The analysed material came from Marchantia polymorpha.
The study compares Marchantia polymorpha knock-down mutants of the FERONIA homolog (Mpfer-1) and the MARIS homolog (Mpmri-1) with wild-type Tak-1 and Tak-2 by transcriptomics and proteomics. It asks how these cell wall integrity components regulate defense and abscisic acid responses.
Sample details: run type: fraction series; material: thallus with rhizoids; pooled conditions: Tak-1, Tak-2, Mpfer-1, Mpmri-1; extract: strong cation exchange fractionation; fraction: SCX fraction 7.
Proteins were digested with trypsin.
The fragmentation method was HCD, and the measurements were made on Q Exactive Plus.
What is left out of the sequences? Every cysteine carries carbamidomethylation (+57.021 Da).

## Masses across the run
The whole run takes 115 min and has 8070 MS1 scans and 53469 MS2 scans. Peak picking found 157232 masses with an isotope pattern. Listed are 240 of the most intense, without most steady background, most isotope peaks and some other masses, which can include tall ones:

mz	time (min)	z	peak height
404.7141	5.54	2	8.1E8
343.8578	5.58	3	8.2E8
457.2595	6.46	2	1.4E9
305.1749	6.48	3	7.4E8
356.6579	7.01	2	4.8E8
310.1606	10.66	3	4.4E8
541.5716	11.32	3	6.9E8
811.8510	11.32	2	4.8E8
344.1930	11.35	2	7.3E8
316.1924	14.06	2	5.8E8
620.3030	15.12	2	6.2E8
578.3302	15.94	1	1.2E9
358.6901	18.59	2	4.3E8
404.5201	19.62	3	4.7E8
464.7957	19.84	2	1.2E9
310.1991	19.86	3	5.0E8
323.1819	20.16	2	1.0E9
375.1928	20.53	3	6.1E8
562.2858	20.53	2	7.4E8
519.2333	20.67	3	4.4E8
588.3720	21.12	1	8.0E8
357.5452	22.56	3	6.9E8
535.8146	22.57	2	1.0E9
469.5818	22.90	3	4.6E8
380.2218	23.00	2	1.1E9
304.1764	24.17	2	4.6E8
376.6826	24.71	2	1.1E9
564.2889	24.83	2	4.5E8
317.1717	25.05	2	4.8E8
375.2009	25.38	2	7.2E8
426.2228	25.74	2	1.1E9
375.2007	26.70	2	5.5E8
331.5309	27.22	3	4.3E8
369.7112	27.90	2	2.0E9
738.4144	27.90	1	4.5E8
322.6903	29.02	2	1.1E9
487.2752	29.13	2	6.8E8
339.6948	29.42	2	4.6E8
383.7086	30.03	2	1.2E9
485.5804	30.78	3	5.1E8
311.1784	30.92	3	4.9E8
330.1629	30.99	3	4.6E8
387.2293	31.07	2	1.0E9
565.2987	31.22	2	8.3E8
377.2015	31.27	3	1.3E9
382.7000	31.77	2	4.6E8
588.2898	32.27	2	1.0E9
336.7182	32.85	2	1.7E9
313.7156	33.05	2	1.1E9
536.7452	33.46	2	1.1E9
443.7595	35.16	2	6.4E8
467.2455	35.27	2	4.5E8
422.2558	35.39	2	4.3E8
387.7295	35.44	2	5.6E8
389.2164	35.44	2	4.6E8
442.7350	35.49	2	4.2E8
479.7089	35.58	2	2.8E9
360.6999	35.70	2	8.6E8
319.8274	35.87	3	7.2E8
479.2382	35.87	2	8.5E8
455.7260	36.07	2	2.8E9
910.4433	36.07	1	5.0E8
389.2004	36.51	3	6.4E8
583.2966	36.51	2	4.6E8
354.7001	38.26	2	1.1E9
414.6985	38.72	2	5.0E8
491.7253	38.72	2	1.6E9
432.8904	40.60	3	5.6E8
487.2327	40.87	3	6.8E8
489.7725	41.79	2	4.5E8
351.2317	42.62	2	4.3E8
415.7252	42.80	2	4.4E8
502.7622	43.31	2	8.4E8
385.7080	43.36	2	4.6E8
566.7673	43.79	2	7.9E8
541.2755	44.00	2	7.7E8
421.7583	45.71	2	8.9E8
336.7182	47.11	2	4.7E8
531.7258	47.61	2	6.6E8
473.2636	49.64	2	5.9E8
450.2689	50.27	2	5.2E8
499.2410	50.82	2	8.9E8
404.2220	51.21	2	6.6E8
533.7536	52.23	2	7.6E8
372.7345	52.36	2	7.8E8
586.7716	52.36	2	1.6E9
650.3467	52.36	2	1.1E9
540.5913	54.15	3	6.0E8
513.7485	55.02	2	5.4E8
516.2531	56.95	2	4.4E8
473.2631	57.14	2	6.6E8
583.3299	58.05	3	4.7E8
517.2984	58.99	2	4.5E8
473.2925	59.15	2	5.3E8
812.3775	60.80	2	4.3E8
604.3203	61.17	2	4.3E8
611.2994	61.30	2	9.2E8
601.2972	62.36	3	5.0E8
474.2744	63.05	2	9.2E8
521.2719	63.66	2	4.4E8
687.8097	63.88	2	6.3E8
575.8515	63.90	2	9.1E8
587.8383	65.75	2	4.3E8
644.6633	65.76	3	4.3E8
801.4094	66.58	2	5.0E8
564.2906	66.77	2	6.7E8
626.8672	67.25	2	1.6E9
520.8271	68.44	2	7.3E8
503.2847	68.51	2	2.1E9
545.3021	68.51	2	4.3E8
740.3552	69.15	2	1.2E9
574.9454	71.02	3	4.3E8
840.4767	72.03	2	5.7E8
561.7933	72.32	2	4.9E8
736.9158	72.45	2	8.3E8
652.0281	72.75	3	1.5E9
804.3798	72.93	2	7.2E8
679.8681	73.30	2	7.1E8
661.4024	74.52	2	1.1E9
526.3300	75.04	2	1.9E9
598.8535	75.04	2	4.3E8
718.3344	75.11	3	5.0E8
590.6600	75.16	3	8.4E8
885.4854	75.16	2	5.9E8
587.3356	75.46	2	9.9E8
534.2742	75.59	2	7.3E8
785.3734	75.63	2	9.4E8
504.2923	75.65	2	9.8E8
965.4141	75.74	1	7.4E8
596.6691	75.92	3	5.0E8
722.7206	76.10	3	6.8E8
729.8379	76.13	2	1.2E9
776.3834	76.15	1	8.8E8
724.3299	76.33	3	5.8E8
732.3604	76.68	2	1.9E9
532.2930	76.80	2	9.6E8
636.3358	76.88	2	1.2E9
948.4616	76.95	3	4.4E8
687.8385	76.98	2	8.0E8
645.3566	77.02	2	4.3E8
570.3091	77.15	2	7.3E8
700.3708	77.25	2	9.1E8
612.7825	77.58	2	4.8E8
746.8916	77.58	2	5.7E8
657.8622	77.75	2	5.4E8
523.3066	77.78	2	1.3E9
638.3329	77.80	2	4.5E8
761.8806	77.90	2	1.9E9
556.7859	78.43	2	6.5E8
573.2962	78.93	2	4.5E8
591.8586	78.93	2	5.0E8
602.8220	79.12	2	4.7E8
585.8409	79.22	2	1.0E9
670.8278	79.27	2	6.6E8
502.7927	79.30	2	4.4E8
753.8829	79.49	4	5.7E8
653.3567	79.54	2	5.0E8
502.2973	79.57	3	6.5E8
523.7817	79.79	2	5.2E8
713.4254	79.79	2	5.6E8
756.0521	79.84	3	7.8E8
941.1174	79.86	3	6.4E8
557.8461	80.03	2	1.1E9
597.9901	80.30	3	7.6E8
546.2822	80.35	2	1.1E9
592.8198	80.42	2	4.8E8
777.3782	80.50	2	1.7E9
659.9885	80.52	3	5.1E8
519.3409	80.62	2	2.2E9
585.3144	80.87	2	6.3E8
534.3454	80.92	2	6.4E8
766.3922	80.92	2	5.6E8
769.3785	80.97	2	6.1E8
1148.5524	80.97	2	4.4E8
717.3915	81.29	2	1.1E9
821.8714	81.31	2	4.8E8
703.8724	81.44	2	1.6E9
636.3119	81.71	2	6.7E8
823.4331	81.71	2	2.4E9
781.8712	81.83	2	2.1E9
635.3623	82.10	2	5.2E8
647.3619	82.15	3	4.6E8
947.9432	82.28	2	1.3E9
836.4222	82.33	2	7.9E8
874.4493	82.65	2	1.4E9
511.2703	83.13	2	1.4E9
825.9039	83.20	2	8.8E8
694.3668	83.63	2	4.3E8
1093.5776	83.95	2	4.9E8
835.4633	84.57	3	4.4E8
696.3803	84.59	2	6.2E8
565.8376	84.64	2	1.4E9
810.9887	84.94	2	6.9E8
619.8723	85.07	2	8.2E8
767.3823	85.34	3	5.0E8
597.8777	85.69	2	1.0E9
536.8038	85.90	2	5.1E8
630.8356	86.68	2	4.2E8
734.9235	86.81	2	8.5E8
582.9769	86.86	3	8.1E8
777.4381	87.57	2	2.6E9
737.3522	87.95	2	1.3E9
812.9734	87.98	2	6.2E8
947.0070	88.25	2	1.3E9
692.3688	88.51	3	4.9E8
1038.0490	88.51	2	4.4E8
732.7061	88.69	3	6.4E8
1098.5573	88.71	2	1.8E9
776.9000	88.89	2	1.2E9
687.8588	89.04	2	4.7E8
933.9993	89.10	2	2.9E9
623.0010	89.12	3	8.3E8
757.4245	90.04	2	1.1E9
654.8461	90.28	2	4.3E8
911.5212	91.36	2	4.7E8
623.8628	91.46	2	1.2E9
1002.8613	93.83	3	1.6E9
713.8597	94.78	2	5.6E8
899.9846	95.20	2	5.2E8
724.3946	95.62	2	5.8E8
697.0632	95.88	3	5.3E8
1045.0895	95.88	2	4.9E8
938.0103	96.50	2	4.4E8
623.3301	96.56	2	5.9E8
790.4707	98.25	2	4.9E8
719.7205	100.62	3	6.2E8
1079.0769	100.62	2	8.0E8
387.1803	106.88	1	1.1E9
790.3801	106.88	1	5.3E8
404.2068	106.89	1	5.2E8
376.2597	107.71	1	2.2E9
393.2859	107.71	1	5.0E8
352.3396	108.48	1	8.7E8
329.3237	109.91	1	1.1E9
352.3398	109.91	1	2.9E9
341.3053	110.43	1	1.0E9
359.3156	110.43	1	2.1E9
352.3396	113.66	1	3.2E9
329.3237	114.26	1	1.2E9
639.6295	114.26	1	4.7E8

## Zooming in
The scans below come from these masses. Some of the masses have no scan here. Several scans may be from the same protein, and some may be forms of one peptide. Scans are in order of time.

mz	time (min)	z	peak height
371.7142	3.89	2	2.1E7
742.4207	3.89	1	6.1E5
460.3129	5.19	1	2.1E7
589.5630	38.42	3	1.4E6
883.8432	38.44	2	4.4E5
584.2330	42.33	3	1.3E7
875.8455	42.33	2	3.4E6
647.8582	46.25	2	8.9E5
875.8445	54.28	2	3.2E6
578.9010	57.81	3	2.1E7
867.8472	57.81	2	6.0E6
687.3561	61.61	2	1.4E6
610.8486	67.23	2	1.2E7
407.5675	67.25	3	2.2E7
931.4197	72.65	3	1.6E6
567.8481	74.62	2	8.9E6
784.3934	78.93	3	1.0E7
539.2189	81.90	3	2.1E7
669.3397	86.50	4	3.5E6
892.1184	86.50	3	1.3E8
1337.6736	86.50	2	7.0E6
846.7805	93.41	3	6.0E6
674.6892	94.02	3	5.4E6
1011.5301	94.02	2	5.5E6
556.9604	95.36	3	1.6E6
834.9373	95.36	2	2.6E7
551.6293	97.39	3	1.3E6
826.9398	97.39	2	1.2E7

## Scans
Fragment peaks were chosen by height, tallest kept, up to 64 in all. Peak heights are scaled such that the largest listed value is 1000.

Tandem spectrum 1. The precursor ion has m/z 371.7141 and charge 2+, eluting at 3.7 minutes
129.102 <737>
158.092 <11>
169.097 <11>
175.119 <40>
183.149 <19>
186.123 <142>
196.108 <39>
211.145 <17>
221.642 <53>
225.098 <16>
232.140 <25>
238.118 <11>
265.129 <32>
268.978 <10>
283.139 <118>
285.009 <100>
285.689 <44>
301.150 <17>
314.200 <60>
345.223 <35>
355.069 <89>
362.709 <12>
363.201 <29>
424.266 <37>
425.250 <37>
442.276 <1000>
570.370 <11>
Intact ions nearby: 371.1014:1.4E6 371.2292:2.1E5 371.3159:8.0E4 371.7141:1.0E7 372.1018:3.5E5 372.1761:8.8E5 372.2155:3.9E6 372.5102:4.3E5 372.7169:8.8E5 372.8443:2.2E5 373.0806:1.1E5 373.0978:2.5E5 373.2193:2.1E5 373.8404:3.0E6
Possible identities:
* DGKPLGR: 99%
Protein: Thioredoxin domain-containing protein (Mp_3g22510, A0AAF6B3M6)
Interpreted peaks: 442.276: y4, 186.123: internal GK, 283.139: b3-H2O, 314.200: y6^2+, 221.642: y4^2+, 285.689: y5^2+, 175.119: y1, 425.250: y4-NH3, 424.266: y4-H2O, 345.223: y3, 363.201: parent-NH3^2+, 232.140: y2, 183.149: internal PL-CO, 211.145: internal PL, 301.150: b3, 362.709: parent-H2O^2+, 570.370: y5, 158.092: y1-NH3

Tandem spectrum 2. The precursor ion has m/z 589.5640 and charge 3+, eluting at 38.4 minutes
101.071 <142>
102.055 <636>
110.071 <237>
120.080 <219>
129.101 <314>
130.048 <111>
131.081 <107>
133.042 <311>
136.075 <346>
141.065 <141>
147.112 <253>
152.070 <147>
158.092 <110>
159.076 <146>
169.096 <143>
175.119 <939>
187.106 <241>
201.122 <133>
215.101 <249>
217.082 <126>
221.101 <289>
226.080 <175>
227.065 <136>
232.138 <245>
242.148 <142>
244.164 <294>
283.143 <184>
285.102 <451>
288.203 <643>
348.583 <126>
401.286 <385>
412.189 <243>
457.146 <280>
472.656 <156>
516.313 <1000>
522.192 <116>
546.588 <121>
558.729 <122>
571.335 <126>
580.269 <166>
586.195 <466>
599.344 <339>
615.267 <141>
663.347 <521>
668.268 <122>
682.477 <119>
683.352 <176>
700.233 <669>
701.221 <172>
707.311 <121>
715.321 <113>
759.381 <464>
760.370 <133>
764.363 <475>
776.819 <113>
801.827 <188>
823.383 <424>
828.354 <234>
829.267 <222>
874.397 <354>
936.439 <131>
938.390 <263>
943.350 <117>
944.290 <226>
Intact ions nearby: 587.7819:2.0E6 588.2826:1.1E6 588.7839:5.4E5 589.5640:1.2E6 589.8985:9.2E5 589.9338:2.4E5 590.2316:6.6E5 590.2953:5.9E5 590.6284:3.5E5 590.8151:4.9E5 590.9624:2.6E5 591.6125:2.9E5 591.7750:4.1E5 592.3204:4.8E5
Possible identities:
* M[Oxidation]HGDENEDCM[Oxidation]DLLR: 99%
Protein: Thioredoxin domain-containing protein (Mp_3g22510, A0AAF6B3M6)
Interpreted peaks: 516.313: y4, 175.119: y1, 700.233: b6, 288.203: y2, 102.055: Imm-E, 663.347: y5, 586.195: b5, 759.381: y6-CH4SO, 285.102: b2, 823.383: y6, 401.286: y3, 133.042: Imm-C(cam), 221.101: b2-CH4SO, 457.146: b4, 938.390: y7, 412.189: y6^2+, 110.071: Imm-H, 944.290: b8, 829.267: b7, 801.827: y13-NH3^2+, 472.656: b8^2+, 522.192: b5-CH4SO, 158.092: y1-NH3

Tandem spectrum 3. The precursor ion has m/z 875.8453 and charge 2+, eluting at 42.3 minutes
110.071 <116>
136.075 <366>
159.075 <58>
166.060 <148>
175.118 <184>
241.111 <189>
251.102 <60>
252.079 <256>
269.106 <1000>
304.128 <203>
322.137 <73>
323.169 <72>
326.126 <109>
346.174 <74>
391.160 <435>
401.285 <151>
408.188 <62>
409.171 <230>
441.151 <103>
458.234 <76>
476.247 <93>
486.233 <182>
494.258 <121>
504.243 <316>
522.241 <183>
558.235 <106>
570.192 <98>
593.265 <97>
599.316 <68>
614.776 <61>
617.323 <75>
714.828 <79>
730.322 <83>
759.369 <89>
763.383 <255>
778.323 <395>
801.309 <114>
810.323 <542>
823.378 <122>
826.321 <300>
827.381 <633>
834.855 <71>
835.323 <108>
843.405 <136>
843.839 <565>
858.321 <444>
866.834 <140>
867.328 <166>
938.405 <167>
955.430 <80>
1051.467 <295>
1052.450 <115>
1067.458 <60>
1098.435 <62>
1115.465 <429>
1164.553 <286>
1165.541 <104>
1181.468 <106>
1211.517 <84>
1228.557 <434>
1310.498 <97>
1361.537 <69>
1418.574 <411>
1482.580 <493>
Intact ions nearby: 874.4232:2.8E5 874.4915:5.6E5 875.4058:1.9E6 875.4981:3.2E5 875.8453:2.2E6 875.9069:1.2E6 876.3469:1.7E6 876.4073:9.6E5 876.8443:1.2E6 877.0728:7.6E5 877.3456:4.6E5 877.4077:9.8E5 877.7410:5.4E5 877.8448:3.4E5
Compared with scan 2, the neutral mass is about 15.99 Da lighter. Recurring here: scan 2's y1, y3, y6 and y7. Moved by the same mass: scan 2's b2 to 269.106, b4 to 441.151, b5 to 570.192.
Possible identities:
* MHGDENEDCM[Oxidation]DLLR: 99%
Protein: Thioredoxin domain-containing protein (Mp_3g22510, A0AAF6B3M6)
Interpreted peaks: 269.106: b2, 843.839: parent-CH4SO^2+, 810.323: y13^2+, 1482.580: y12, 1418.574: y12-CH4SO, 778.323: y13-CH4SO^2+, 241.111: a2, 175.118: y1, 938.405: y7, 867.328: parent-NH3^2+, 401.285: y3, 866.834: parent-H2O^2+, 823.378: y6, 110.071: Imm-H, 801.309: y13-H2O^2+, 326.126: b3, 441.151: b4, 570.192: b5
Likely also present: GTYSIICQPHANGGM[Oxidation]K (2+), giving 159.075: b2, 322.137: b3, 408.188: y4, 409.171: b4, 593.265: y6, 730.322: y7, 827.381: y8, 1115.465: y10, 1228.557: y11

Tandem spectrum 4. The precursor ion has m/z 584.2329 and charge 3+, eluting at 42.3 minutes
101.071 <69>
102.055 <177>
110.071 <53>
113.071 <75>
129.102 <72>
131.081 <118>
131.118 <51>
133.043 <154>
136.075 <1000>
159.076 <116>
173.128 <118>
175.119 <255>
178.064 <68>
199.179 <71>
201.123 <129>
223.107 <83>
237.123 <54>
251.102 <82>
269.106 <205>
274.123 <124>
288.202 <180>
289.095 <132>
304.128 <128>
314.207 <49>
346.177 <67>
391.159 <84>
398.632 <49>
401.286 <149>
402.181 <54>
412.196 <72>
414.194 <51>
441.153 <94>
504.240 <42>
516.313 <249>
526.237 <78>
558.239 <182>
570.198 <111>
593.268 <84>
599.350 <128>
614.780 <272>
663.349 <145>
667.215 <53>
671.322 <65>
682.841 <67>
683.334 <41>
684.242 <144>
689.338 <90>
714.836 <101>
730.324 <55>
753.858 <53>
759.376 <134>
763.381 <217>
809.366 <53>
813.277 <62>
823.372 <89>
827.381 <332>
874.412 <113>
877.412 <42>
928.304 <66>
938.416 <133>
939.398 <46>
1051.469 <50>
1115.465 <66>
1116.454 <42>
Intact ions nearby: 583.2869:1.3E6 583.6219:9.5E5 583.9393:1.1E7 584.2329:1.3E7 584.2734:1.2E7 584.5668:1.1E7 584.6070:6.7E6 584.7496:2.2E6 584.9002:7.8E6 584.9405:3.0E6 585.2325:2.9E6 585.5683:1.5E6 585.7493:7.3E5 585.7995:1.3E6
Same neutral mass as scan 3, at another charge and at about the same time. The peaks in common include scan 3's b2, b4, b5, y1, y3, y6 and y7.
Possible identities:
* MHGDENEDCM[Oxidation]DLLR: 99%
Protein: Thioredoxin domain-containing protein (Mp_3g22510, A0AAF6B3M6)
Interpreted peaks: 175.119: y1, 516.313: y4, 269.106: b2, 288.202: y2, 102.055: Imm-E, 133.043: Imm-C(cam), 401.286: y3, 663.349: y5, 684.242: b6, 759.376: y6-CH4SO, 938.416: y7, 599.350: y5-CH4SO, 874.412: y7-CH4SO, 570.198: b5, 441.153: b4, 823.372: y6, 412.196: y6^2+, 928.304: b8, 813.277: b7, 110.071: Imm-H, 667.215: b6-NH3, 398.632: b7-NH3^2+
Likely also present: GTYSIICQPHANGGM[Oxidation]K (3+), giving 159.076: b2, 593.268: y6, 730.324: y7, 827.381: y8, 1115.465: y10

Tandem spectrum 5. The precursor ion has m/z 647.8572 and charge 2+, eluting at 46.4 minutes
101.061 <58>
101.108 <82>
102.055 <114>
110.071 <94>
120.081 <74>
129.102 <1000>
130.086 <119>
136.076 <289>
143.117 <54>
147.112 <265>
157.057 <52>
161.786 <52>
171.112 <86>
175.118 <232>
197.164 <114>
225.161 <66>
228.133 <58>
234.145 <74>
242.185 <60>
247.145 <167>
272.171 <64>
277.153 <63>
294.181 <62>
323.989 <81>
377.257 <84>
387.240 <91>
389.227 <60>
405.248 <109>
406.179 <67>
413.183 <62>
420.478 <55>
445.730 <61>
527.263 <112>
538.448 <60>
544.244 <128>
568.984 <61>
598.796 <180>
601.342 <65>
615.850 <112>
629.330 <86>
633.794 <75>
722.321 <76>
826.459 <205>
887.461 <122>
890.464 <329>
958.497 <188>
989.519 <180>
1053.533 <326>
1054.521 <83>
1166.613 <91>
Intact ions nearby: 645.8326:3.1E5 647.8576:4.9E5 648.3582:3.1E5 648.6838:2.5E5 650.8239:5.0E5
Possible identities:
* KIYPAM[Oxidation]VELSK: 99%
Protein: Thioredoxin domain-containing protein (Mp_3g22510, A0AAF6B3M6)
Interpreted peaks: 129.102: y1-H2O, 890.464: y8, 1053.533: y9, 136.076: Imm-Y, 147.112: y1, 826.459: y8-CH4SO, 544.244: internal PAM[Oxidation]VE, 130.086: y1-NH3, 102.055: Imm-E, 527.263: y9^2+, 405.248: b3, 387.240: b3-H2O, 1166.613: y10, 377.257: a3, 101.108: a1, 234.145: y2, 225.161: b2-NH3, 445.730: y8^2+, 242.185: b2

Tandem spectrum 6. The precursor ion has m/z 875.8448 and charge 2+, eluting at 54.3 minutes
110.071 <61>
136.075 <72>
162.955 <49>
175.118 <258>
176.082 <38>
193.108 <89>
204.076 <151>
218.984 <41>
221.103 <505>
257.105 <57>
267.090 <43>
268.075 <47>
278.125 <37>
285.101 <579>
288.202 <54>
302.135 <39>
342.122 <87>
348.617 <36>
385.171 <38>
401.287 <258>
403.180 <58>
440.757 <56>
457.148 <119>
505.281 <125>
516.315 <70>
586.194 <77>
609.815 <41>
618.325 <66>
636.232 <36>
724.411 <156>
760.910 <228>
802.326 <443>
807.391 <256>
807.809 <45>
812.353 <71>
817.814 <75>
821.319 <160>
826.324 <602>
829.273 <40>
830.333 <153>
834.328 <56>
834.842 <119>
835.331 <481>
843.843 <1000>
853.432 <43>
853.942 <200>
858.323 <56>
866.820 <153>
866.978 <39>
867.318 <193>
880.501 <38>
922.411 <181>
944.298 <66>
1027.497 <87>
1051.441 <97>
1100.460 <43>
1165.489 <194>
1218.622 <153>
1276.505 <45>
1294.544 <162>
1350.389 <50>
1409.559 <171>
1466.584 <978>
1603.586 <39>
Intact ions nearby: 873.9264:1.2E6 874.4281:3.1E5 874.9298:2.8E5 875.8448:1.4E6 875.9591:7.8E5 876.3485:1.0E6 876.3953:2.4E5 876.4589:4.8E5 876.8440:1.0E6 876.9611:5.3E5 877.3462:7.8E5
Same neutral mass as scan 4, at another charge, but 12 min later. A modification may sit on another residue here, which would move the fragments between the two sites. Shared peaks include scan 4's y1, y2, y3 and y4.
Possible identities:
* M[Oxidation]HGDENEDCMDLLR: 99%
Protein: Thioredoxin domain-containing protein (Mp_3g22510, A0AAF6B3M6)
Interpreted peaks: 843.843: parent-CH4SO^2+, 1466.584: y12, 285.101: b2, 221.103: b2-CH4SO, 802.326: y13^2+, 401.287: y3, 175.118: y1, 807.391: y6, 1165.489: y9, 867.318: parent-NH3^2+, 922.411: y7, 1409.559: y11, 1294.544: y10, 457.148: b4, 1051.441: y8, 342.122: b3, 586.194: b5, 516.315: y4, 944.298: b8, 110.071: Imm-H, 257.105: a2, 288.202: y2, 1350.389: b11, 1276.505: y10-H2O, 267.090: b2-H2O, 829.273: b7, 278.125: b3-CH4SO, 636.232: b6-CH4SO

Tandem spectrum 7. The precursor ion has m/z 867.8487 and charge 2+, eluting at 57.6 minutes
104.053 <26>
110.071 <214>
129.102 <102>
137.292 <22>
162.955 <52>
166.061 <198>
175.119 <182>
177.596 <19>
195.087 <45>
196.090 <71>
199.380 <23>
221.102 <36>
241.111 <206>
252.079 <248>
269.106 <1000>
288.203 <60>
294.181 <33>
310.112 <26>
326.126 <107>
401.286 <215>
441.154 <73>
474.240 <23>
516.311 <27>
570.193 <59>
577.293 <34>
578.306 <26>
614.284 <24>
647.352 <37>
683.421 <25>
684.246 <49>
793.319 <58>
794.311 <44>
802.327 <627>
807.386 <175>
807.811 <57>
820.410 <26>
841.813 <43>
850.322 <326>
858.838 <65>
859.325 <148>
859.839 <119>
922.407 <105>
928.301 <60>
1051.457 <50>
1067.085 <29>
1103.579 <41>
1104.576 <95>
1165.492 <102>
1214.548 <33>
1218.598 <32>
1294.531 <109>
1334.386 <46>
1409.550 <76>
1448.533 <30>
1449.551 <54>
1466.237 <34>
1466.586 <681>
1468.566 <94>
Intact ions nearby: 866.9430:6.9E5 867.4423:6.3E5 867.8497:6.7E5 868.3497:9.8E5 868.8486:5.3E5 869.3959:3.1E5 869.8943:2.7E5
Relative to scan 6, this peptide measures about 15.99 Da lighter. Shared peaks include scan 6's y6, y7, y8, y9, y10, y11, y12 and y13^2+. Moved by the same mass: scan 6's b2 to 269.106, b3 to 326.126, b4 to 441.154, b5 to 570.193, b8 to 928.301.
Possible identities:
* MHGDENEDCMDLLR: 99%
Protein: Thioredoxin domain-containing protein (Mp_3g22510, A0AAF6B3M6)
Interpreted peaks: 269.106: b2, 1466.586: y12, 802.327: y13^2+, 401.286: y3, 110.071: Imm-H, 241.111: a2, 175.119: y1, 807.386: y6, 859.325: parent-NH3^2+, 1294.531: y10, 326.126: b3, 922.407: y7, 1165.492: y9, 1409.550: y11, 441.154: b4, 858.838: parent-H2O^2+, 928.301: b8, 288.203: y2, 570.193: b5, 793.319: y13-H2O^2+, 1449.551: y12-NH3, 1051.457: y8, 684.246: b6, 1334.386: b11, 195.087: internal HG, 647.352: y5, 516.311: y4, 104.053: Imm-M, 310.112: internal HGD

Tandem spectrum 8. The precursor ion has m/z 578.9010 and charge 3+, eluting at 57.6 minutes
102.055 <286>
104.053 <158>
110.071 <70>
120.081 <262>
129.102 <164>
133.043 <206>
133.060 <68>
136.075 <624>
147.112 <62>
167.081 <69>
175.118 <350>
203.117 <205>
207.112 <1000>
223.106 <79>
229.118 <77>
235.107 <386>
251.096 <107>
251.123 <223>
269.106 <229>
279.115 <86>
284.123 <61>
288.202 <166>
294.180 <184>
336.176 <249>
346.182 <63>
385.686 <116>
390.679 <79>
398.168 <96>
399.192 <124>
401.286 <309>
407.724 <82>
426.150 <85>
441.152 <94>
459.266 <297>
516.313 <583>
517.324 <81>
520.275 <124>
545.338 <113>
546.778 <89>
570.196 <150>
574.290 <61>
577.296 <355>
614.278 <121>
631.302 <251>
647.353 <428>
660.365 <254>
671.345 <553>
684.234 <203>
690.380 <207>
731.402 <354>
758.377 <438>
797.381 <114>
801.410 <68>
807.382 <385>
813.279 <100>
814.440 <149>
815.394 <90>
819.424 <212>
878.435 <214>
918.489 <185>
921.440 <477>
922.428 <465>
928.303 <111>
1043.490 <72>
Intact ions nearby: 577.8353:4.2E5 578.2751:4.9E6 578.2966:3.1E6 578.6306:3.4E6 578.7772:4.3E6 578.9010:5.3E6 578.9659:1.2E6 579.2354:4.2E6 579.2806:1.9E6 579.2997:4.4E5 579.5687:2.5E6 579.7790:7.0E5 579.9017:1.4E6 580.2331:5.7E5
Same neutral mass as scan 7, in a different charge state and at about the same time. Shared peaks include that scan's b6, b8, y1, y2, y3, y4, y5 and y6.
Possible identities:
* MHGDENEDCMDLLR: 99%
Protein: Thioredoxin domain-containing protein (Mp_3g22510, A0AAF6B3M6)
Interpreted peaks: 516.313: y4, 647.353: y5, 807.382: y6, 175.118: y1, 401.286: y3, 102.055: Imm-E, 269.106: b2, 133.043: Imm-C(cam), 684.234: b6, 288.202: y2, 104.053: Imm-M, 570.196: b5, 928.303: b8, 251.096: b2-H2O, 813.279: b7, 441.152: b4, 110.071: Imm-H

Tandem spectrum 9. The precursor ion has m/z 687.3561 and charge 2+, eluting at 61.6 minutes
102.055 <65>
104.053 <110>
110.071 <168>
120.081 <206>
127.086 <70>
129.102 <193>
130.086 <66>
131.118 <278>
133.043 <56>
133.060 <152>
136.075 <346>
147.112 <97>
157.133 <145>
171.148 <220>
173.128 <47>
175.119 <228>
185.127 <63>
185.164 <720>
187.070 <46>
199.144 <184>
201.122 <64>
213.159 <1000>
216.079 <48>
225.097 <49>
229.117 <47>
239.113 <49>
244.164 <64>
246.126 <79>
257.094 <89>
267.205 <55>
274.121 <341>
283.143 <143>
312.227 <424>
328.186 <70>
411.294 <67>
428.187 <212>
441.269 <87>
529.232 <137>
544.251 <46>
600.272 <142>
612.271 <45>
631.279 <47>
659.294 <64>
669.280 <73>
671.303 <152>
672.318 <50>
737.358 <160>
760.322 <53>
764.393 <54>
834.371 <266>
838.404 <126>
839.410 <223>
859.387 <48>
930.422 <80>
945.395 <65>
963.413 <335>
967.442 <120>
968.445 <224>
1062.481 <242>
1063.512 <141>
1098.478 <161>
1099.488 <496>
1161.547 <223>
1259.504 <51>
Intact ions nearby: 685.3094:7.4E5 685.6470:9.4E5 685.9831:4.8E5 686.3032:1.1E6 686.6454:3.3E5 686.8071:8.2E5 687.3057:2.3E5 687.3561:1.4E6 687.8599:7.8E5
Possible identities:
* LVVVEYAATHSAN: 99%
Protein: Thioredoxin domain-containing protein (Mp_3g22510, A0AAF6B3M6)
Interpreted peaks: 213.159: b2, 185.164: a2, 312.227: b3, 136.075: Imm-Y, 963.413: y9, 834.371: y8, 1062.481: y10, 1161.547: y11, 171.148: internal VV-CO, 428.187: y4, 199.144: internal VV, 110.071: Imm-H, 671.303: y7, 133.060: y1, 600.272: y6, 529.232: y5, 328.186: internal VVE, 411.294: b4, 102.055: Imm-E, 945.395: y9-H2O, 201.122: internal VE-CO, 225.097: internal HS, 239.113: internal TH, 229.117: internal VE, 187.070: y2-NH3

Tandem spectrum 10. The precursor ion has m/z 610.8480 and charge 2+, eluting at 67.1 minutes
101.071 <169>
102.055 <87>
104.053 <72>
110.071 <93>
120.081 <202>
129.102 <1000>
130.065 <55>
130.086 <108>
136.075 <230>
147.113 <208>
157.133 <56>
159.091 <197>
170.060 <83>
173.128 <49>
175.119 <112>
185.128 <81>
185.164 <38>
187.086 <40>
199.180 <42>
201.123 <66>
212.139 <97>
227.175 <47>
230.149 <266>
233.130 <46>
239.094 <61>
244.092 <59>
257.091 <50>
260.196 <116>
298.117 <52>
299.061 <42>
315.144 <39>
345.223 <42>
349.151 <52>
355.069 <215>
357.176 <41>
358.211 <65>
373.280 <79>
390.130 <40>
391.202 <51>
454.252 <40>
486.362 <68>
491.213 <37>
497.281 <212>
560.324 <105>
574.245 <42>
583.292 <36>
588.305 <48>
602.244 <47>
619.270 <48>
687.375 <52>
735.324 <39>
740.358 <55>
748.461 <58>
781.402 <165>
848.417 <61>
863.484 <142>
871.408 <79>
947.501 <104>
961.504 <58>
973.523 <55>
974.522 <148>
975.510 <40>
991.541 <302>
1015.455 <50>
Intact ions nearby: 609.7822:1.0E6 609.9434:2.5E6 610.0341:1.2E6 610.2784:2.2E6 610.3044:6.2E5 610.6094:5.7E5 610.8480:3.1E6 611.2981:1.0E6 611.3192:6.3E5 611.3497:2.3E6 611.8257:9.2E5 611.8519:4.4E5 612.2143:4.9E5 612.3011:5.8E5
Possible identities:
* TKQDFDILLK: 99%
Protein: Thioredoxin domain-containing protein (Mp_3g22510, A0AAF6B3M6)
Interpreted peaks: 129.102: y1-H2O, 991.541: y8, 230.149: b2, 147.113: y1, 120.081: Imm-F, 101.071: Imm-Q, 974.522: y8-NH3, 863.484: y7, 260.196: y2, 130.086: y1-NH3, 560.324: y9^2+, 212.139: b2-H2O, 373.280: y3, 486.362: y4, 358.211: b3, 848.417: b7, 748.461: y6, 961.504: b8, 973.523: y8-H2O, 735.324: b6, 491.213: internal DFDI

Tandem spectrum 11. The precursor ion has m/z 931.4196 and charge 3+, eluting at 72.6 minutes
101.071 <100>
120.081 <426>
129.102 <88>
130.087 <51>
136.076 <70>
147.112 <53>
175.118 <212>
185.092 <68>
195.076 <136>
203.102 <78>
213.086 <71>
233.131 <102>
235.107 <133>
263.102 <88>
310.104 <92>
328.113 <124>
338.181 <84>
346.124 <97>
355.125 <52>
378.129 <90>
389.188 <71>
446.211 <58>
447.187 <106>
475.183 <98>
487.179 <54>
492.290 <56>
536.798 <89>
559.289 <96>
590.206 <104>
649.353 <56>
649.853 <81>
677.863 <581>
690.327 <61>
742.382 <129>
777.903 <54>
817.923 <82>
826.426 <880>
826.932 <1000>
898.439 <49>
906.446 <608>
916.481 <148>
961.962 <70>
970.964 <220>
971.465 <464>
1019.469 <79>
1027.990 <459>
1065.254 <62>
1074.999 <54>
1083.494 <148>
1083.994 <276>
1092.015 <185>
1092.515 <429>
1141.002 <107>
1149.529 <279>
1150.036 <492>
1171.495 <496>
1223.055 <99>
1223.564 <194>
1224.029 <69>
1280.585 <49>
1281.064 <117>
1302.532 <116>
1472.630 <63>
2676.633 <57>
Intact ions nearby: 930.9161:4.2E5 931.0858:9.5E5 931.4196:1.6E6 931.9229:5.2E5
Possible identities:
* ETDFDQNECPAEGPQRPPTEGFLR via the M+2 peak: 98%
Protein: Erythroid differentiation-related factor 1 (AXG93_2318s1150, A0A176VN71)
Interpreted peaks: 826.932: y15^2+ isotope, 826.426: y15^2+, 906.446: y16^2+, 677.863: y12^2+, 1150.036: y20^2+ isotope, 971.465: y17^2+ isotope, 1027.990: y18^2+, 1092.515: y19^2+ isotope, 120.081: Imm-F, 1149.529: y20^2+, 1083.994: y19-NH3^2+ isotope, 970.964: y17^2+, 175.118: y1, 1223.564: y21^2+ isotope, 1092.015: y19^2+, 916.481: y8, 1083.494: y19-NH3^2+, 235.107: internal DF-CO, 742.382: y13^2+, 328.113: b3-H2O, 1141.002: y20-NH3^2+, 590.206: b5-H2O, 101.071: Imm-Q, 1223.055: y21^2+, 475.183: b4-H2O, 346.124: b3, 378.129: internal DFD, 536.798: y9^2+, 263.102: internal DF, 817.923: y15-NH3^2+, 649.853: y11^2+ isotope, 1019.469: y18-NH3^2+, 203.102: a2, 213.086: b2-H2O, 961.962: y17-H2O^2+, 649.353: y11^2+, 492.290: y4, 487.179: internal DQNE, 777.903: y14^2+, 1280.585: y22^2+

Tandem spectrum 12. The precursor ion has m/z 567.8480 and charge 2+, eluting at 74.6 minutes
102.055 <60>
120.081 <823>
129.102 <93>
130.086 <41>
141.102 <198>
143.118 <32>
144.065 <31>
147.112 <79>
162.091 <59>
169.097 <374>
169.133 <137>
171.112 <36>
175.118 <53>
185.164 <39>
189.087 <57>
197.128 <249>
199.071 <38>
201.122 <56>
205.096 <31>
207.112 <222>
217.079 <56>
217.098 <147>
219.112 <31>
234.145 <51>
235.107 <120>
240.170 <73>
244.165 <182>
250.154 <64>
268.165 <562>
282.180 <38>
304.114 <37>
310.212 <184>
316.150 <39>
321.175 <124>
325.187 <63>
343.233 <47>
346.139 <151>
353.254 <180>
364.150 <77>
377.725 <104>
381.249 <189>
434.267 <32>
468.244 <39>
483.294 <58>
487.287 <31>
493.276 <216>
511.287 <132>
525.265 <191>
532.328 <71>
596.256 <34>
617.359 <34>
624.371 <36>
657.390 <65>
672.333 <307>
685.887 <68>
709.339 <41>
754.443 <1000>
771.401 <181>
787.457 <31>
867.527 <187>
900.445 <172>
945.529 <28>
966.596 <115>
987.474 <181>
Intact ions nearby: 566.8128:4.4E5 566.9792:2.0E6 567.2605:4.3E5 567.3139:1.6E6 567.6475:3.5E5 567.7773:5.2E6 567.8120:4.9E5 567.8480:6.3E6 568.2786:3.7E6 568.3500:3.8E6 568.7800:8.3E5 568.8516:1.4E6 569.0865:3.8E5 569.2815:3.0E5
Possible identities:
* APVLPGIGSVPK: 99%
Protein: Thioredoxin domain-containing protein (Mp_3g22510, A0AAF6B3M6)
Interpreted peaks: 754.443: y8, 268.165: b3, 169.097: b2, 197.128: internal PV, 141.102: a2, 381.249: b4, 867.527: y9, 310.212: internal PVL, 244.165: y2, 353.254: a4, 169.133: internal PV-CO, 511.287: internal PGIGSV, 966.596: y10, 377.725: y8^2+, 129.102: y1-H2O, 147.112: y1, 240.170: a3, 532.328: y11^2+, 657.390: y7, 250.154: b3-H2O, 325.187: internal PGIG, 343.233: y3, 130.086: y1-NH3, 171.112: internal GI, 143.118: internal GI-CO, 434.267: y9^2+, 487.287: y5
Likely also present: FSEVFGFSSK (2+), giving 234.145: y2, 235.107: b2, 321.175: y3, 364.150: b3, 468.244: y4, 525.265: y5, 672.333: y6, 771.401: y7, 900.445: y8, 987.474: y9

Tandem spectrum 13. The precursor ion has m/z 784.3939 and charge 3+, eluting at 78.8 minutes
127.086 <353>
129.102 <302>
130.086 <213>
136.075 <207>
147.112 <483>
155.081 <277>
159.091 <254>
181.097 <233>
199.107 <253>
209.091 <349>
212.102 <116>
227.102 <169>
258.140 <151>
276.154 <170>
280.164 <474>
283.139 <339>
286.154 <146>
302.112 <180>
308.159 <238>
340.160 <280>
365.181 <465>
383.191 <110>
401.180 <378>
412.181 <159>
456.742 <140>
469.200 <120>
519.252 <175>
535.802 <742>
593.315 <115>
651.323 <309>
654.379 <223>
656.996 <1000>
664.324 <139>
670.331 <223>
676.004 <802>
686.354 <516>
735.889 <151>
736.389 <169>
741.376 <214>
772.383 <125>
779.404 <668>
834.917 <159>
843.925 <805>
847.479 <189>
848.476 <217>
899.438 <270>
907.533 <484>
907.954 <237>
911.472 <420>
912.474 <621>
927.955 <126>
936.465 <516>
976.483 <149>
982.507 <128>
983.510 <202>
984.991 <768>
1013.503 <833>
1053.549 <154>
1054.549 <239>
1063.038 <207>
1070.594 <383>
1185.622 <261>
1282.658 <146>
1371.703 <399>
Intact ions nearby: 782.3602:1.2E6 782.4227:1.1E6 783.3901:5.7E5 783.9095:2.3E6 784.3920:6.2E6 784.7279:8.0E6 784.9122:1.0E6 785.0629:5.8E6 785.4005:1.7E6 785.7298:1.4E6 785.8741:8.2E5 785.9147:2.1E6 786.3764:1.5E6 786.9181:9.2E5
Possible identities:
* EPVGPGQESVWDYPRPPALEK: 99%
Protein: DUF427 domain-containing protein (AXG93_2931s1070, A0A176VXI3)
Interpreted peaks: 1013.503: y18^2+, 843.925: y14^2+, 676.004: y18^3+, 984.991: y17^2+, 535.802: y9^2+, 779.404: y13^2+, 936.465: y16^2+, 686.354: y11^2+, 907.533: y8, 147.112: y1, 365.181: b4-H2O, 1371.703: y11, 1070.594: y9, 401.180: internal VWD, 127.086: internal GP-CO, 209.091: b2-H2O, 283.139: internal PGQ, 129.102: y1-H2O, 340.160: internal GPGQ, 155.081: internal GP, 899.438: y15-NH3^2+, 1185.622: y10, 159.091: Imm-W, 199.107: a2, 308.159: b3-H2O, 907.954: y15^2+, 654.379: y6, 741.376: y20^3+, 130.086: y1-NH3, 136.075: Imm-Y, 1063.038: y19^2+, 302.112: internal WD, 519.252: b6-H2O, 276.154: y2, 227.102: b2, 736.389: y12^2+ isotope, 834.917: y14-H2O^2+, 412.181: internal PGQE, 735.889: y12^2+, 976.483: y17-NH3^2+, 286.154: internal VW, 927.955: y16-NH3^2+, 212.102: internal GPG, 593.315: y10^2+, 383.191: b4

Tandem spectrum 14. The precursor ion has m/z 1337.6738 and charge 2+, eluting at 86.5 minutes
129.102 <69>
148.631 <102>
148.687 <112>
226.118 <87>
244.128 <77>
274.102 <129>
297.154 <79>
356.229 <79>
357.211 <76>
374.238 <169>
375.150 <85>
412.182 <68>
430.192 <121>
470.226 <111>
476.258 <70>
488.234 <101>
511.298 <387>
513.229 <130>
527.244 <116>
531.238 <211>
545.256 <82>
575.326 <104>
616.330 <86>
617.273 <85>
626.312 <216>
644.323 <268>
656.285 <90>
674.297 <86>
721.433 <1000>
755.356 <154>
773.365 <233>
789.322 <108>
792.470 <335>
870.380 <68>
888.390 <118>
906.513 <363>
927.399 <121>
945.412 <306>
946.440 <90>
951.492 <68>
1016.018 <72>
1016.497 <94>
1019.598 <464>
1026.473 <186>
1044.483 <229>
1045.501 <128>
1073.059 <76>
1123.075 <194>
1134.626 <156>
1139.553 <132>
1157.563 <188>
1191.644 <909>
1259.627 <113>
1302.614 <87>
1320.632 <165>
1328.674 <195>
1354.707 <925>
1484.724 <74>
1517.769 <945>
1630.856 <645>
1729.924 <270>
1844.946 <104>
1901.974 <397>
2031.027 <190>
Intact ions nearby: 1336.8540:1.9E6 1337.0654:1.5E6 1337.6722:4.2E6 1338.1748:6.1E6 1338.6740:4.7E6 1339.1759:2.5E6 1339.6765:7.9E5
Possible identities:
* GVSADTLEGDVLYYGDINAPIHQVK: 99%
Protein: Thioredoxin domain-containing protein (Mp_3g22510, A0AAF6B3M6)
Interpreted peaks: 721.433: y6, 1517.769: y13, 1354.707: y12, 1191.644: y11, 1630.856: y14, 1019.598: y9, 1901.974: y17, 511.298: y4, 906.513: y8, 792.470: y7, 945.412: b10, 1729.924: y15, 644.323: b7, 773.365: b8, 1044.483: b11, 626.312: b7-H2O, 531.238: b6, 1328.674: parent-H2O^2+, 1123.075: y20^2+, 2031.027: y18, 1157.563: b12, 1026.473: b11-H2O, 374.238: y3, 1320.632: b13, 1134.626: y10, 755.356: b8-H2O, 1139.553: b12-H2O, 513.229: b6-H2O, 274.102: internal SAD, 430.192: b5, 927.399: b10-H2O, 1259.627: y23^2+, 575.326: internal PIHQV, 1844.946: y16, 226.118: b3-H2O, 1302.614: b13-H2O, 616.330: a7, 375.150: internal SADT, 297.154: b4-H2O, 356.229: y3-H2O, 244.128: b3, 357.211: y3-NH3, 1016.018: y18^2+, 476.258: internal PIHQ, 129.102: a2, 412.182: b5-H2O, 951.492: y17^2+

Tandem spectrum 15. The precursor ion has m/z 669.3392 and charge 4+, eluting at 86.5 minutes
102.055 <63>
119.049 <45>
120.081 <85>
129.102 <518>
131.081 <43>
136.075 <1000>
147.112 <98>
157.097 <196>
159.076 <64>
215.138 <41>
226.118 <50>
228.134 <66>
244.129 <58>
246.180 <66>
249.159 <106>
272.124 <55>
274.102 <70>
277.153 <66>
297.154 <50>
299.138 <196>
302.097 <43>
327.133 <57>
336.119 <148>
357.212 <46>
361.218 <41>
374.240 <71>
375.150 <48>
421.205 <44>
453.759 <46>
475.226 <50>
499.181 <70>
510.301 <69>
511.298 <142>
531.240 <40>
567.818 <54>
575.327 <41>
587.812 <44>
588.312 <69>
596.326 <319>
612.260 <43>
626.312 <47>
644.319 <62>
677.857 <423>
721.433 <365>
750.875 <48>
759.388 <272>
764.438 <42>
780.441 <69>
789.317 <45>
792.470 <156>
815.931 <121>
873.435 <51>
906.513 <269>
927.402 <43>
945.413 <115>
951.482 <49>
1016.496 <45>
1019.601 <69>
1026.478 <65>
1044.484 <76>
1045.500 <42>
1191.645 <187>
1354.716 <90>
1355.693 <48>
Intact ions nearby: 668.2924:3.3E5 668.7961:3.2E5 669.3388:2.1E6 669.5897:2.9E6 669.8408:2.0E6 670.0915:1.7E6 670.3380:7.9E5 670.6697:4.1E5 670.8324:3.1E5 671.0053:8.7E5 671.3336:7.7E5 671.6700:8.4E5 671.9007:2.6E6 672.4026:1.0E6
Same neutral mass as scan 14, in a different charge state and at about the same time. The peaks in common include scan 14's y4, y6, y7, y8, y9, y11, y12 and y17^2+.
Possible identities:
* GVSADTLEGDVLYYGDINAPIHQVK: 99%
Protein: Thioredoxin domain-containing protein (Mp_3g22510, A0AAF6B3M6)
Interpreted peaks: 136.075: Imm-Y, 129.102: a2, 677.857: y12^2+, 721.433: y6, 596.326: y11^2+, 759.388: y13^2+, 906.513: y8, 157.097: b2, 299.138: internal YY-CO, 1191.645: y11, 792.470: y7, 336.119: internal YGD, 511.298: y4, 815.931: y14^2+, 945.413: b10, 249.159: internal LY-CO, 147.112: y1, 1354.716: y12, 1044.484: b11, 374.240: y3, 274.102: internal SAD, 499.181: internal YYGD, 1019.601: y9, 510.301: y9^2+, 228.134: internal IN, 246.180: y2, 277.153: internal LY, 1026.478: b11-H2O, 159.076: internal SA, 102.055: Imm-E, 644.319: b7, 244.129: b3, 327.133: internal YY, 272.124: internal GDV, 567.818: y10^2+, 226.118: b3-H2O, 297.154: b4-H2O, 951.482: y17^2+, 750.875: y13-NH3^2+, 375.150: internal SADT, 626.312: b7-H2O, 357.212: y3-NH3, 453.759: y8^2+, 587.812: y11-NH3^2+, 302.097: internal EGD, 927.402: b10-H2O, 131.081: internal SA-CO, 575.327: internal PIHQV, 215.138: internal TL, 361.218: y6^2+, 531.240: b6

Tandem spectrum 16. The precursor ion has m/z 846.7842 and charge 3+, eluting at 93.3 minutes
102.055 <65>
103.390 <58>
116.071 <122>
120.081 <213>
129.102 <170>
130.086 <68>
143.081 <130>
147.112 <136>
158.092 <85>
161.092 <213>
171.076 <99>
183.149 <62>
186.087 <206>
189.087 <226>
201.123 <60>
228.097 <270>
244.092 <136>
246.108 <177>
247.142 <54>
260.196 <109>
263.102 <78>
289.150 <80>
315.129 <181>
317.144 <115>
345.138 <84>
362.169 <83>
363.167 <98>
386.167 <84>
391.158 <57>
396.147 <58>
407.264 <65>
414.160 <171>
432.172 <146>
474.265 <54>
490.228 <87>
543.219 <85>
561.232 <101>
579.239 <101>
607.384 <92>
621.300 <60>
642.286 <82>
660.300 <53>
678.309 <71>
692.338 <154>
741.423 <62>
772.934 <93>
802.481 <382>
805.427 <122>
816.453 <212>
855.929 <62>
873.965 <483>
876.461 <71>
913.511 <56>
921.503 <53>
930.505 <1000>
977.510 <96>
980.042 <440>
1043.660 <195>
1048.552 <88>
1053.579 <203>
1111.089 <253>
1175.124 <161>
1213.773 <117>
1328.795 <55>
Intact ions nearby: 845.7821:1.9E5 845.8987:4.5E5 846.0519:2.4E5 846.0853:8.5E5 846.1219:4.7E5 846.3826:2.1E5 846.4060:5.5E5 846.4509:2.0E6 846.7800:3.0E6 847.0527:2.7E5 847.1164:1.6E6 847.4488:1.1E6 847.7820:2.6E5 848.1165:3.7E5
Possible identities:
* STGADFVLDSSEDGIIKPVQAFLK via the M+1 peak: 90%
Protein: Enoyl reductase (ER) domain-containing protein (AXG93_2269s1130, A0A176VK85)
Interpreted peaks: 930.505: y17^2+, 873.965: y16^2+, 980.042: y18^2+, 802.481: y7, 228.097: b3-H2O, 1111.089: y20^2+, 189.087: b2, 161.092: a2, 120.081: Imm-F, 816.453: y15^2+, 1053.579: y19^2+, 1043.660: y9, 246.108: b3, 414.160: b5-H2O, 129.102: y1-H2O, 1175.124: y22^2+, 432.172: b5, 244.092: internal GAD, 147.112: y1, 1213.773: y11, 317.144: b4, 260.196: y2, 561.232: b6-H2O, 579.239: b6, 171.076: b2-H2O, 772.934: y14^2+, 607.384: y11^2+, 345.138: internal TGAD, 362.169: internal DFV, 289.150: a4, 263.102: internal DF, 678.309: b7, 130.086: y1-NH3, 407.264: y3, 102.055: Imm-E, 391.158: internal GADF, 1328.795: y12, 247.142: internal FV, 921.503: y17-H2O^2+, 660.300: b7-H2O

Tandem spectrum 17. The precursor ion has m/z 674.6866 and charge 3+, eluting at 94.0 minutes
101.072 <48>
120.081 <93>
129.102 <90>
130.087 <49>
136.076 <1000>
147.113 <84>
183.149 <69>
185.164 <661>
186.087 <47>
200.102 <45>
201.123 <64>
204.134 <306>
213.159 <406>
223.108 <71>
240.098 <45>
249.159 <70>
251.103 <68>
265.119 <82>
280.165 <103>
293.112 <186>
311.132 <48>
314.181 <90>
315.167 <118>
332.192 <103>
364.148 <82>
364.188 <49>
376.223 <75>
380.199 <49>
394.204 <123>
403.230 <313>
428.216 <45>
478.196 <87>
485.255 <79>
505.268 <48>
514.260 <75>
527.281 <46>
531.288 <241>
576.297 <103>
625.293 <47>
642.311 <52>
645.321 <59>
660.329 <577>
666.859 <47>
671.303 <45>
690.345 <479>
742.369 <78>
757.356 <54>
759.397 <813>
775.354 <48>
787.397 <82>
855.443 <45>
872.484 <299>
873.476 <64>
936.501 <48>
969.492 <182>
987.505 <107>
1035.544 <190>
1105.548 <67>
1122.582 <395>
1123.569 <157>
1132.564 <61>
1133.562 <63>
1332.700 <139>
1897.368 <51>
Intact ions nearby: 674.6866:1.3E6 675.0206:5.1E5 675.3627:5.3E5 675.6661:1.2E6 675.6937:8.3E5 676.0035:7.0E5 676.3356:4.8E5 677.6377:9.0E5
Possible identities:
* LVYEANPLSYLVEQAQGK: 99%
Protein: fructose-bisphosphatase (AXG93_3882s1000, A0A176W1H0)
Interpreted peaks: 136.076: Imm-Y, 759.397: y7, 185.164: a2, 660.329: y6, 690.345: b6, 213.159: b2, 1122.582: y10, 403.230: y4, 204.134: y2, 872.484: y8, 531.288: y5, 1035.544: y9, 293.112: internal YE, 969.492: b9-H2O, 1332.700: y12, 315.167: y3-NH3, 987.505: b9, 332.192: y3, 576.297: b5, 314.181: y3-H2O, 129.102: y1-H2O, 478.196: internal YEAN, 147.113: y1, 364.148: internal YEA, 265.119: internal YE-CO, 787.397: b7, 742.369: y7-NH3, 514.260: y5-NH3, 376.223: b3, 223.108: internal SY-CO, 251.103: internal SY, 1105.548: y10-NH3, 201.123: internal LS, 1133.562: b10-H2O isotope, 1132.564: b10-H2O, 380.199: y7^2+, 364.188: internal LSY, 130.087: y1-NH3, 101.072: Imm-Q, 505.268: b4, 186.087: internal AN, 666.859: y12^2+, 428.216: internal VEQA, 200.102: internal QA

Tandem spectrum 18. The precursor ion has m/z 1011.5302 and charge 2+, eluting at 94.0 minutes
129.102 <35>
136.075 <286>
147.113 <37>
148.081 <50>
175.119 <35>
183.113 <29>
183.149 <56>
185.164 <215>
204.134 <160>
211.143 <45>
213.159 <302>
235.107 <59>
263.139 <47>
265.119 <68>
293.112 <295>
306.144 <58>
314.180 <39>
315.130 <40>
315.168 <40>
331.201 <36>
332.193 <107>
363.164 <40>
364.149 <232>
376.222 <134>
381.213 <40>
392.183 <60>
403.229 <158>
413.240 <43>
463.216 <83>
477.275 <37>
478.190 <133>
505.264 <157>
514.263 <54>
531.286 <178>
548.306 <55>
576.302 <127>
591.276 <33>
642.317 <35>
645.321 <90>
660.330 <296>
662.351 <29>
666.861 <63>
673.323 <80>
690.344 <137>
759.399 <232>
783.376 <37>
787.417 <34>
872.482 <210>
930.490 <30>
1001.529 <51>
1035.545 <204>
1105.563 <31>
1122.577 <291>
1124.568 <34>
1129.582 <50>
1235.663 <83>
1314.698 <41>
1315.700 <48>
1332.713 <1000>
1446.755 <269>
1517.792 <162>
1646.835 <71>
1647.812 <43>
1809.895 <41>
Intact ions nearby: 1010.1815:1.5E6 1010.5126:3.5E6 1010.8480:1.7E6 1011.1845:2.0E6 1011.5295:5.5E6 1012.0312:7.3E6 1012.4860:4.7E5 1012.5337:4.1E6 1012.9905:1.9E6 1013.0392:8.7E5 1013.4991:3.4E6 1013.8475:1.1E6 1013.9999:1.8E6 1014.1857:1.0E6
The same neutral mass as scan 17, in a different charge state and at about the same time. Recurring here: that scan's y5, y6, y7, y8, y9, y10, y12 and y12^2+.
Possible identities:
* LVYEANPLSYLVEQAQGK: 99%
Protein: fructose-bisphosphatase (AXG93_3882s1000, A0A176W1H0)
Interpreted peaks: 1332.713: y12, 213.159: b2, 660.330: y6, 293.112: internal YE, 1122.577: y10, 136.075: Imm-Y, 1446.755: y13, 759.399: y7, 364.149: internal YEA, 185.164: a2, 872.482: y8, 1035.545: y9, 531.286: y5, 1517.792: y14, 204.134: y2, 403.229: y4, 505.264: b4, 690.344: b6, 376.222: b3, 478.190: internal YEAN, 576.302: b5, 332.193: y3, 1235.663: y11, 463.216: internal VYEA, 673.323: b6-NH3, 1646.835: y15, 265.119: internal YE-CO, 666.861: y12^2+, 392.183: internal VYE, 183.149: internal PL-CO, 548.306: a5, 514.263: y5-NH3, 1315.700: y12-H2O isotope, 263.139: internal VY, 211.143: internal PL, 1809.895: y16, 1314.698: y12-H2O, 315.130: internal EAN, 315.168: y3-NH3, 314.180: y3-H2O, 147.113: y1, 642.317: y6-H2O, 129.102: y1-H2O, 662.351: a6

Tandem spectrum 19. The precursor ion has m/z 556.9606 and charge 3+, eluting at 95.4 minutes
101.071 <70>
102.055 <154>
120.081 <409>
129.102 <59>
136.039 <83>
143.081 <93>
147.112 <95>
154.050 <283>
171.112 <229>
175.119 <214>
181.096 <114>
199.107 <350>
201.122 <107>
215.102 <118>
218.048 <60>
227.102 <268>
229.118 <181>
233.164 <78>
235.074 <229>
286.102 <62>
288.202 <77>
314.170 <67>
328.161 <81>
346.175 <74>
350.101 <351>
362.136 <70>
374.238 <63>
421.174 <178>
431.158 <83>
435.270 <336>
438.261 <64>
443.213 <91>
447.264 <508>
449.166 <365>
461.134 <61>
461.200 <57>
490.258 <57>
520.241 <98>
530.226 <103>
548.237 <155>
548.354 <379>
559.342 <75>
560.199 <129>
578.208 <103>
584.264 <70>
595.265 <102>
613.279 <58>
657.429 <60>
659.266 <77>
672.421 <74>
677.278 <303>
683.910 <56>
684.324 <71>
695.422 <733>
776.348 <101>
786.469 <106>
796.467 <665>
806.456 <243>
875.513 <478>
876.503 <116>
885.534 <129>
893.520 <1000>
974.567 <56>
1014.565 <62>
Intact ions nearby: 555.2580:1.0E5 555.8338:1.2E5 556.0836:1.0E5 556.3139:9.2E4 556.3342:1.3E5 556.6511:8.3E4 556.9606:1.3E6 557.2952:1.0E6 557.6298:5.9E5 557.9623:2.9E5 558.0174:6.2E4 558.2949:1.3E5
Possible identities:
* SM[Oxidation]DVVEVPTFLFIR: 99%
Protein: Thioredoxin domain-containing protein (Mp_3g22510, A0AAF6B3M6)
Interpreted peaks: 893.520: y7, 695.422: y5, 796.467: y6, 447.264: y7^2+, 875.513: y7-H2O, 120.081: Imm-F, 548.354: y4, 449.166: b4, 350.101: b3, 199.107: internal PT, 435.270: y3, 677.278: b6, 235.074: b2, 171.112: internal PT-CO, 175.119: y1, 229.118: internal VE, 421.174: a4, 548.237: b5, 102.055: Imm-E, 215.102: internal DV, 181.096: internal PT-H2O, 201.122: internal VE-CO, 530.226: b5-H2O, 776.348: b7, 520.241: a5, 443.213: internal DVVE, 431.158: b4-H2O, 659.266: b6-H2O, 288.202: y2, 346.175: internal PTF, 362.136: internal M[Oxidation]DV, 314.170: internal DVV, 438.261: y7-H2O^2+, 286.102: b3-CH4SO, 613.279: b6-CH4SO

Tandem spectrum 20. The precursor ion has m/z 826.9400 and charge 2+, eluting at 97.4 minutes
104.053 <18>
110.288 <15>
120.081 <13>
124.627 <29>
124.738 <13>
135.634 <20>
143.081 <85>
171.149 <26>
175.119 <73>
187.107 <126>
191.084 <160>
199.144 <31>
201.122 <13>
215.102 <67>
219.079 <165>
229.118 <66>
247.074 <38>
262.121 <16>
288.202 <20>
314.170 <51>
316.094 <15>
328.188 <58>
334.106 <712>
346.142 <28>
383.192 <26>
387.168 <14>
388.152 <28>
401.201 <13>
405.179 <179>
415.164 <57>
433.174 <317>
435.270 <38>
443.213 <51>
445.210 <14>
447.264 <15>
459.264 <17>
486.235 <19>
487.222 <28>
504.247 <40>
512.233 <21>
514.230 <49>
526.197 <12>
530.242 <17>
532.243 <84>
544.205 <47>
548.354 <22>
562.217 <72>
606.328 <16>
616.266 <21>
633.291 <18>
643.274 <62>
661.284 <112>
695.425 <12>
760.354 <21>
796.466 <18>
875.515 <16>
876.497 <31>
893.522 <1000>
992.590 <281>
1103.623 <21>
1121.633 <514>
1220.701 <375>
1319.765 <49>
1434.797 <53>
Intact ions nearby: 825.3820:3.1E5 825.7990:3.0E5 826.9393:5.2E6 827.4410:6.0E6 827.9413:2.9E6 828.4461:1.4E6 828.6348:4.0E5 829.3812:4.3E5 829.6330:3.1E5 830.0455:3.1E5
Compared with scan 19, the neutral mass is about 15.99 Da lighter. Recurring here: that scan's y1, y2, y3, y4, y5, y6, y7 and y7^2+. Shifted by that mass: that scan's b2 to 219.079, b3 to 334.106, b4 to 433.174, b5 to 532.243, b6 to 661.284.
Possible identities:
* SMDVVEVPTFLFIR: 99%
Protein: Thioredoxin domain-containing protein (Mp_3g22510, A0AAF6B3M6)
Interpreted peaks: 893.522: y7, 334.106: b3, 1121.633: y9, 1220.701: y10, 433.174: b4, 992.590: y8, 405.179: a4, 219.079: b2, 191.084: a2, 187.107: internal DV-CO, 661.284: b6, 532.243: b5, 175.119: y1, 215.102: internal DV, 229.118: internal VE, 643.274: b6-H2O, 328.188: internal VVE, 415.164: b4-H2O, 1434.797: y12, 314.170: internal DVV, 443.213: internal DVVE, 1319.765: y11, 514.230: b5-H2O, 504.247: a5, 247.074: internal MD, 435.270: y3, 199.144: internal VV, 876.497: y7-NH3, 346.142: internal MDV, 171.149: internal VV-CO, 548.354: y4, 760.354: b7, 1103.623: y9-H2O, 288.202: y2, 796.466: y6, 633.291: a6, 104.053: Imm-M, 606.328: internal PTFLF, 875.515: y7-H2O, 447.264: y7^2+, 316.094: b3-H2O, 445.210: internal MDVV, 120.081: Imm-F, 201.122: internal VE-CO, 695.425: y5

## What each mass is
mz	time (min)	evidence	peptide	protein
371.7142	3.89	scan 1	DGKPLGR	Thioredoxin domain-containing protein (A0AAF6B3M6)
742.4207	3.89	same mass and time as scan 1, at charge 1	DGKPLGR	Thioredoxin domain-containing protein (A0AAF6B3M6)
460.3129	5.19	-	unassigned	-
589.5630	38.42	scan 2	M[Oxidation]HGDENEDCM[Oxidation]DLLR	Thioredoxin domain-containing protein (A0AAF6B3M6)
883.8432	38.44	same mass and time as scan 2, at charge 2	M[Oxidation]HGDENEDCM[Oxidation]DLLR	Thioredoxin domain-containing protein (A0AAF6B3M6)
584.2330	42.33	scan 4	MHGDENEDCM[Oxidation]DLLR	Thioredoxin domain-containing protein (A0AAF6B3M6)
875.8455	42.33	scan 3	MHGDENEDCM[Oxidation]DLLR	Thioredoxin domain-containing protein (A0AAF6B3M6)
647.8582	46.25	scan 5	KIYPAM[Oxidation]VELSK	Thioredoxin domain-containing protein (A0AAF6B3M6)
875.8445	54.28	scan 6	M[Oxidation]HGDENEDCMDLLR	Thioredoxin domain-containing protein (A0AAF6B3M6)
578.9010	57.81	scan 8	MHGDENEDCMDLLR	Thioredoxin domain-containing protein (A0AAF6B3M6)
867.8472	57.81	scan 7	MHGDENEDCMDLLR	Thioredoxin domain-containing protein (A0AAF6B3M6)
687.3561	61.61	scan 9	LVVVEYAATHSAN	Thioredoxin domain-containing protein (A0AAF6B3M6)
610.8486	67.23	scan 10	TKQDFDILLK	Thioredoxin domain-containing protein (A0AAF6B3M6)
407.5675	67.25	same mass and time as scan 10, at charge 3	TKQDFDILLK	Thioredoxin domain-containing protein (A0AAF6B3M6)
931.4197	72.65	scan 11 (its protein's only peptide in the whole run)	ETDFDQNECPAEGPQRPPTEGFLR via the M+2 peak	Erythroid differentiation-related factor 1 (A0A176VN71) (rests on one peptide)
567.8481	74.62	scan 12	APVLPGIGSVPK	Thioredoxin domain-containing protein (A0AAF6B3M6)
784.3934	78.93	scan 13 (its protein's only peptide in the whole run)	EPVGPGQESVWDYPRPPALEK	DUF427 domain-containing protein (A0A176VXI3) (rests on one peptide)
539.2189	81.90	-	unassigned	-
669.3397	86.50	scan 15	GVSADTLEGDVLYYGDINAPIHQVK	Thioredoxin domain-containing protein (A0AAF6B3M6)
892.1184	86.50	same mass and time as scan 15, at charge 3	GVSADTLEGDVLYYGDINAPIHQVK	Thioredoxin domain-containing protein (A0AAF6B3M6)
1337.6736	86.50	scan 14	GVSADTLEGDVLYYGDINAPIHQVK	Thioredoxin domain-containing protein (A0AAF6B3M6)
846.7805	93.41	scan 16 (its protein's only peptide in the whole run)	STGADFVLDSSEDGIIKPVQAFLK via the M+1 peak	Enoyl reductase (ER) domain-containing protein (A0A176VK85) (rests on one peptide)
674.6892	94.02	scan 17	LVYEANPLSYLVEQAQGK	fructose-bisphosphatase (A0A176W1H0)
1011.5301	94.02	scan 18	LVYEANPLSYLVEQAQGK	fructose-bisphosphatase (A0A176W1H0)
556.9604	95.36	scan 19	SM[Oxidation]DVVEVPTFLFIR	Thioredoxin domain-containing protein (A0AAF6B3M6)
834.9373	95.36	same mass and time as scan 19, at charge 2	SM[Oxidation]DVVEVPTFLFIR	Thioredoxin domain-containing protein (A0AAF6B3M6)
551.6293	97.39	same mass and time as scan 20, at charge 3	SMDVVEVPTFLFIR	Thioredoxin domain-containing protein (A0AAF6B3M6)
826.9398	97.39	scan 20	SMDVVEVPTFLFIR	Thioredoxin domain-containing protein (A0AAF6B3M6)

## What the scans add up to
- Scans 1, 2, 3, 4, 5, 6, 7, 8, 9, 10, 12, 14, 15, 19 and 20: 8 peptides of Thioredoxin domain-containing protein (Mp_3g22510, A0AAF6B3M6). These scans cover residues 89-100, 123-135, 138-148, 195-229 and 273-307 of its 330 residues.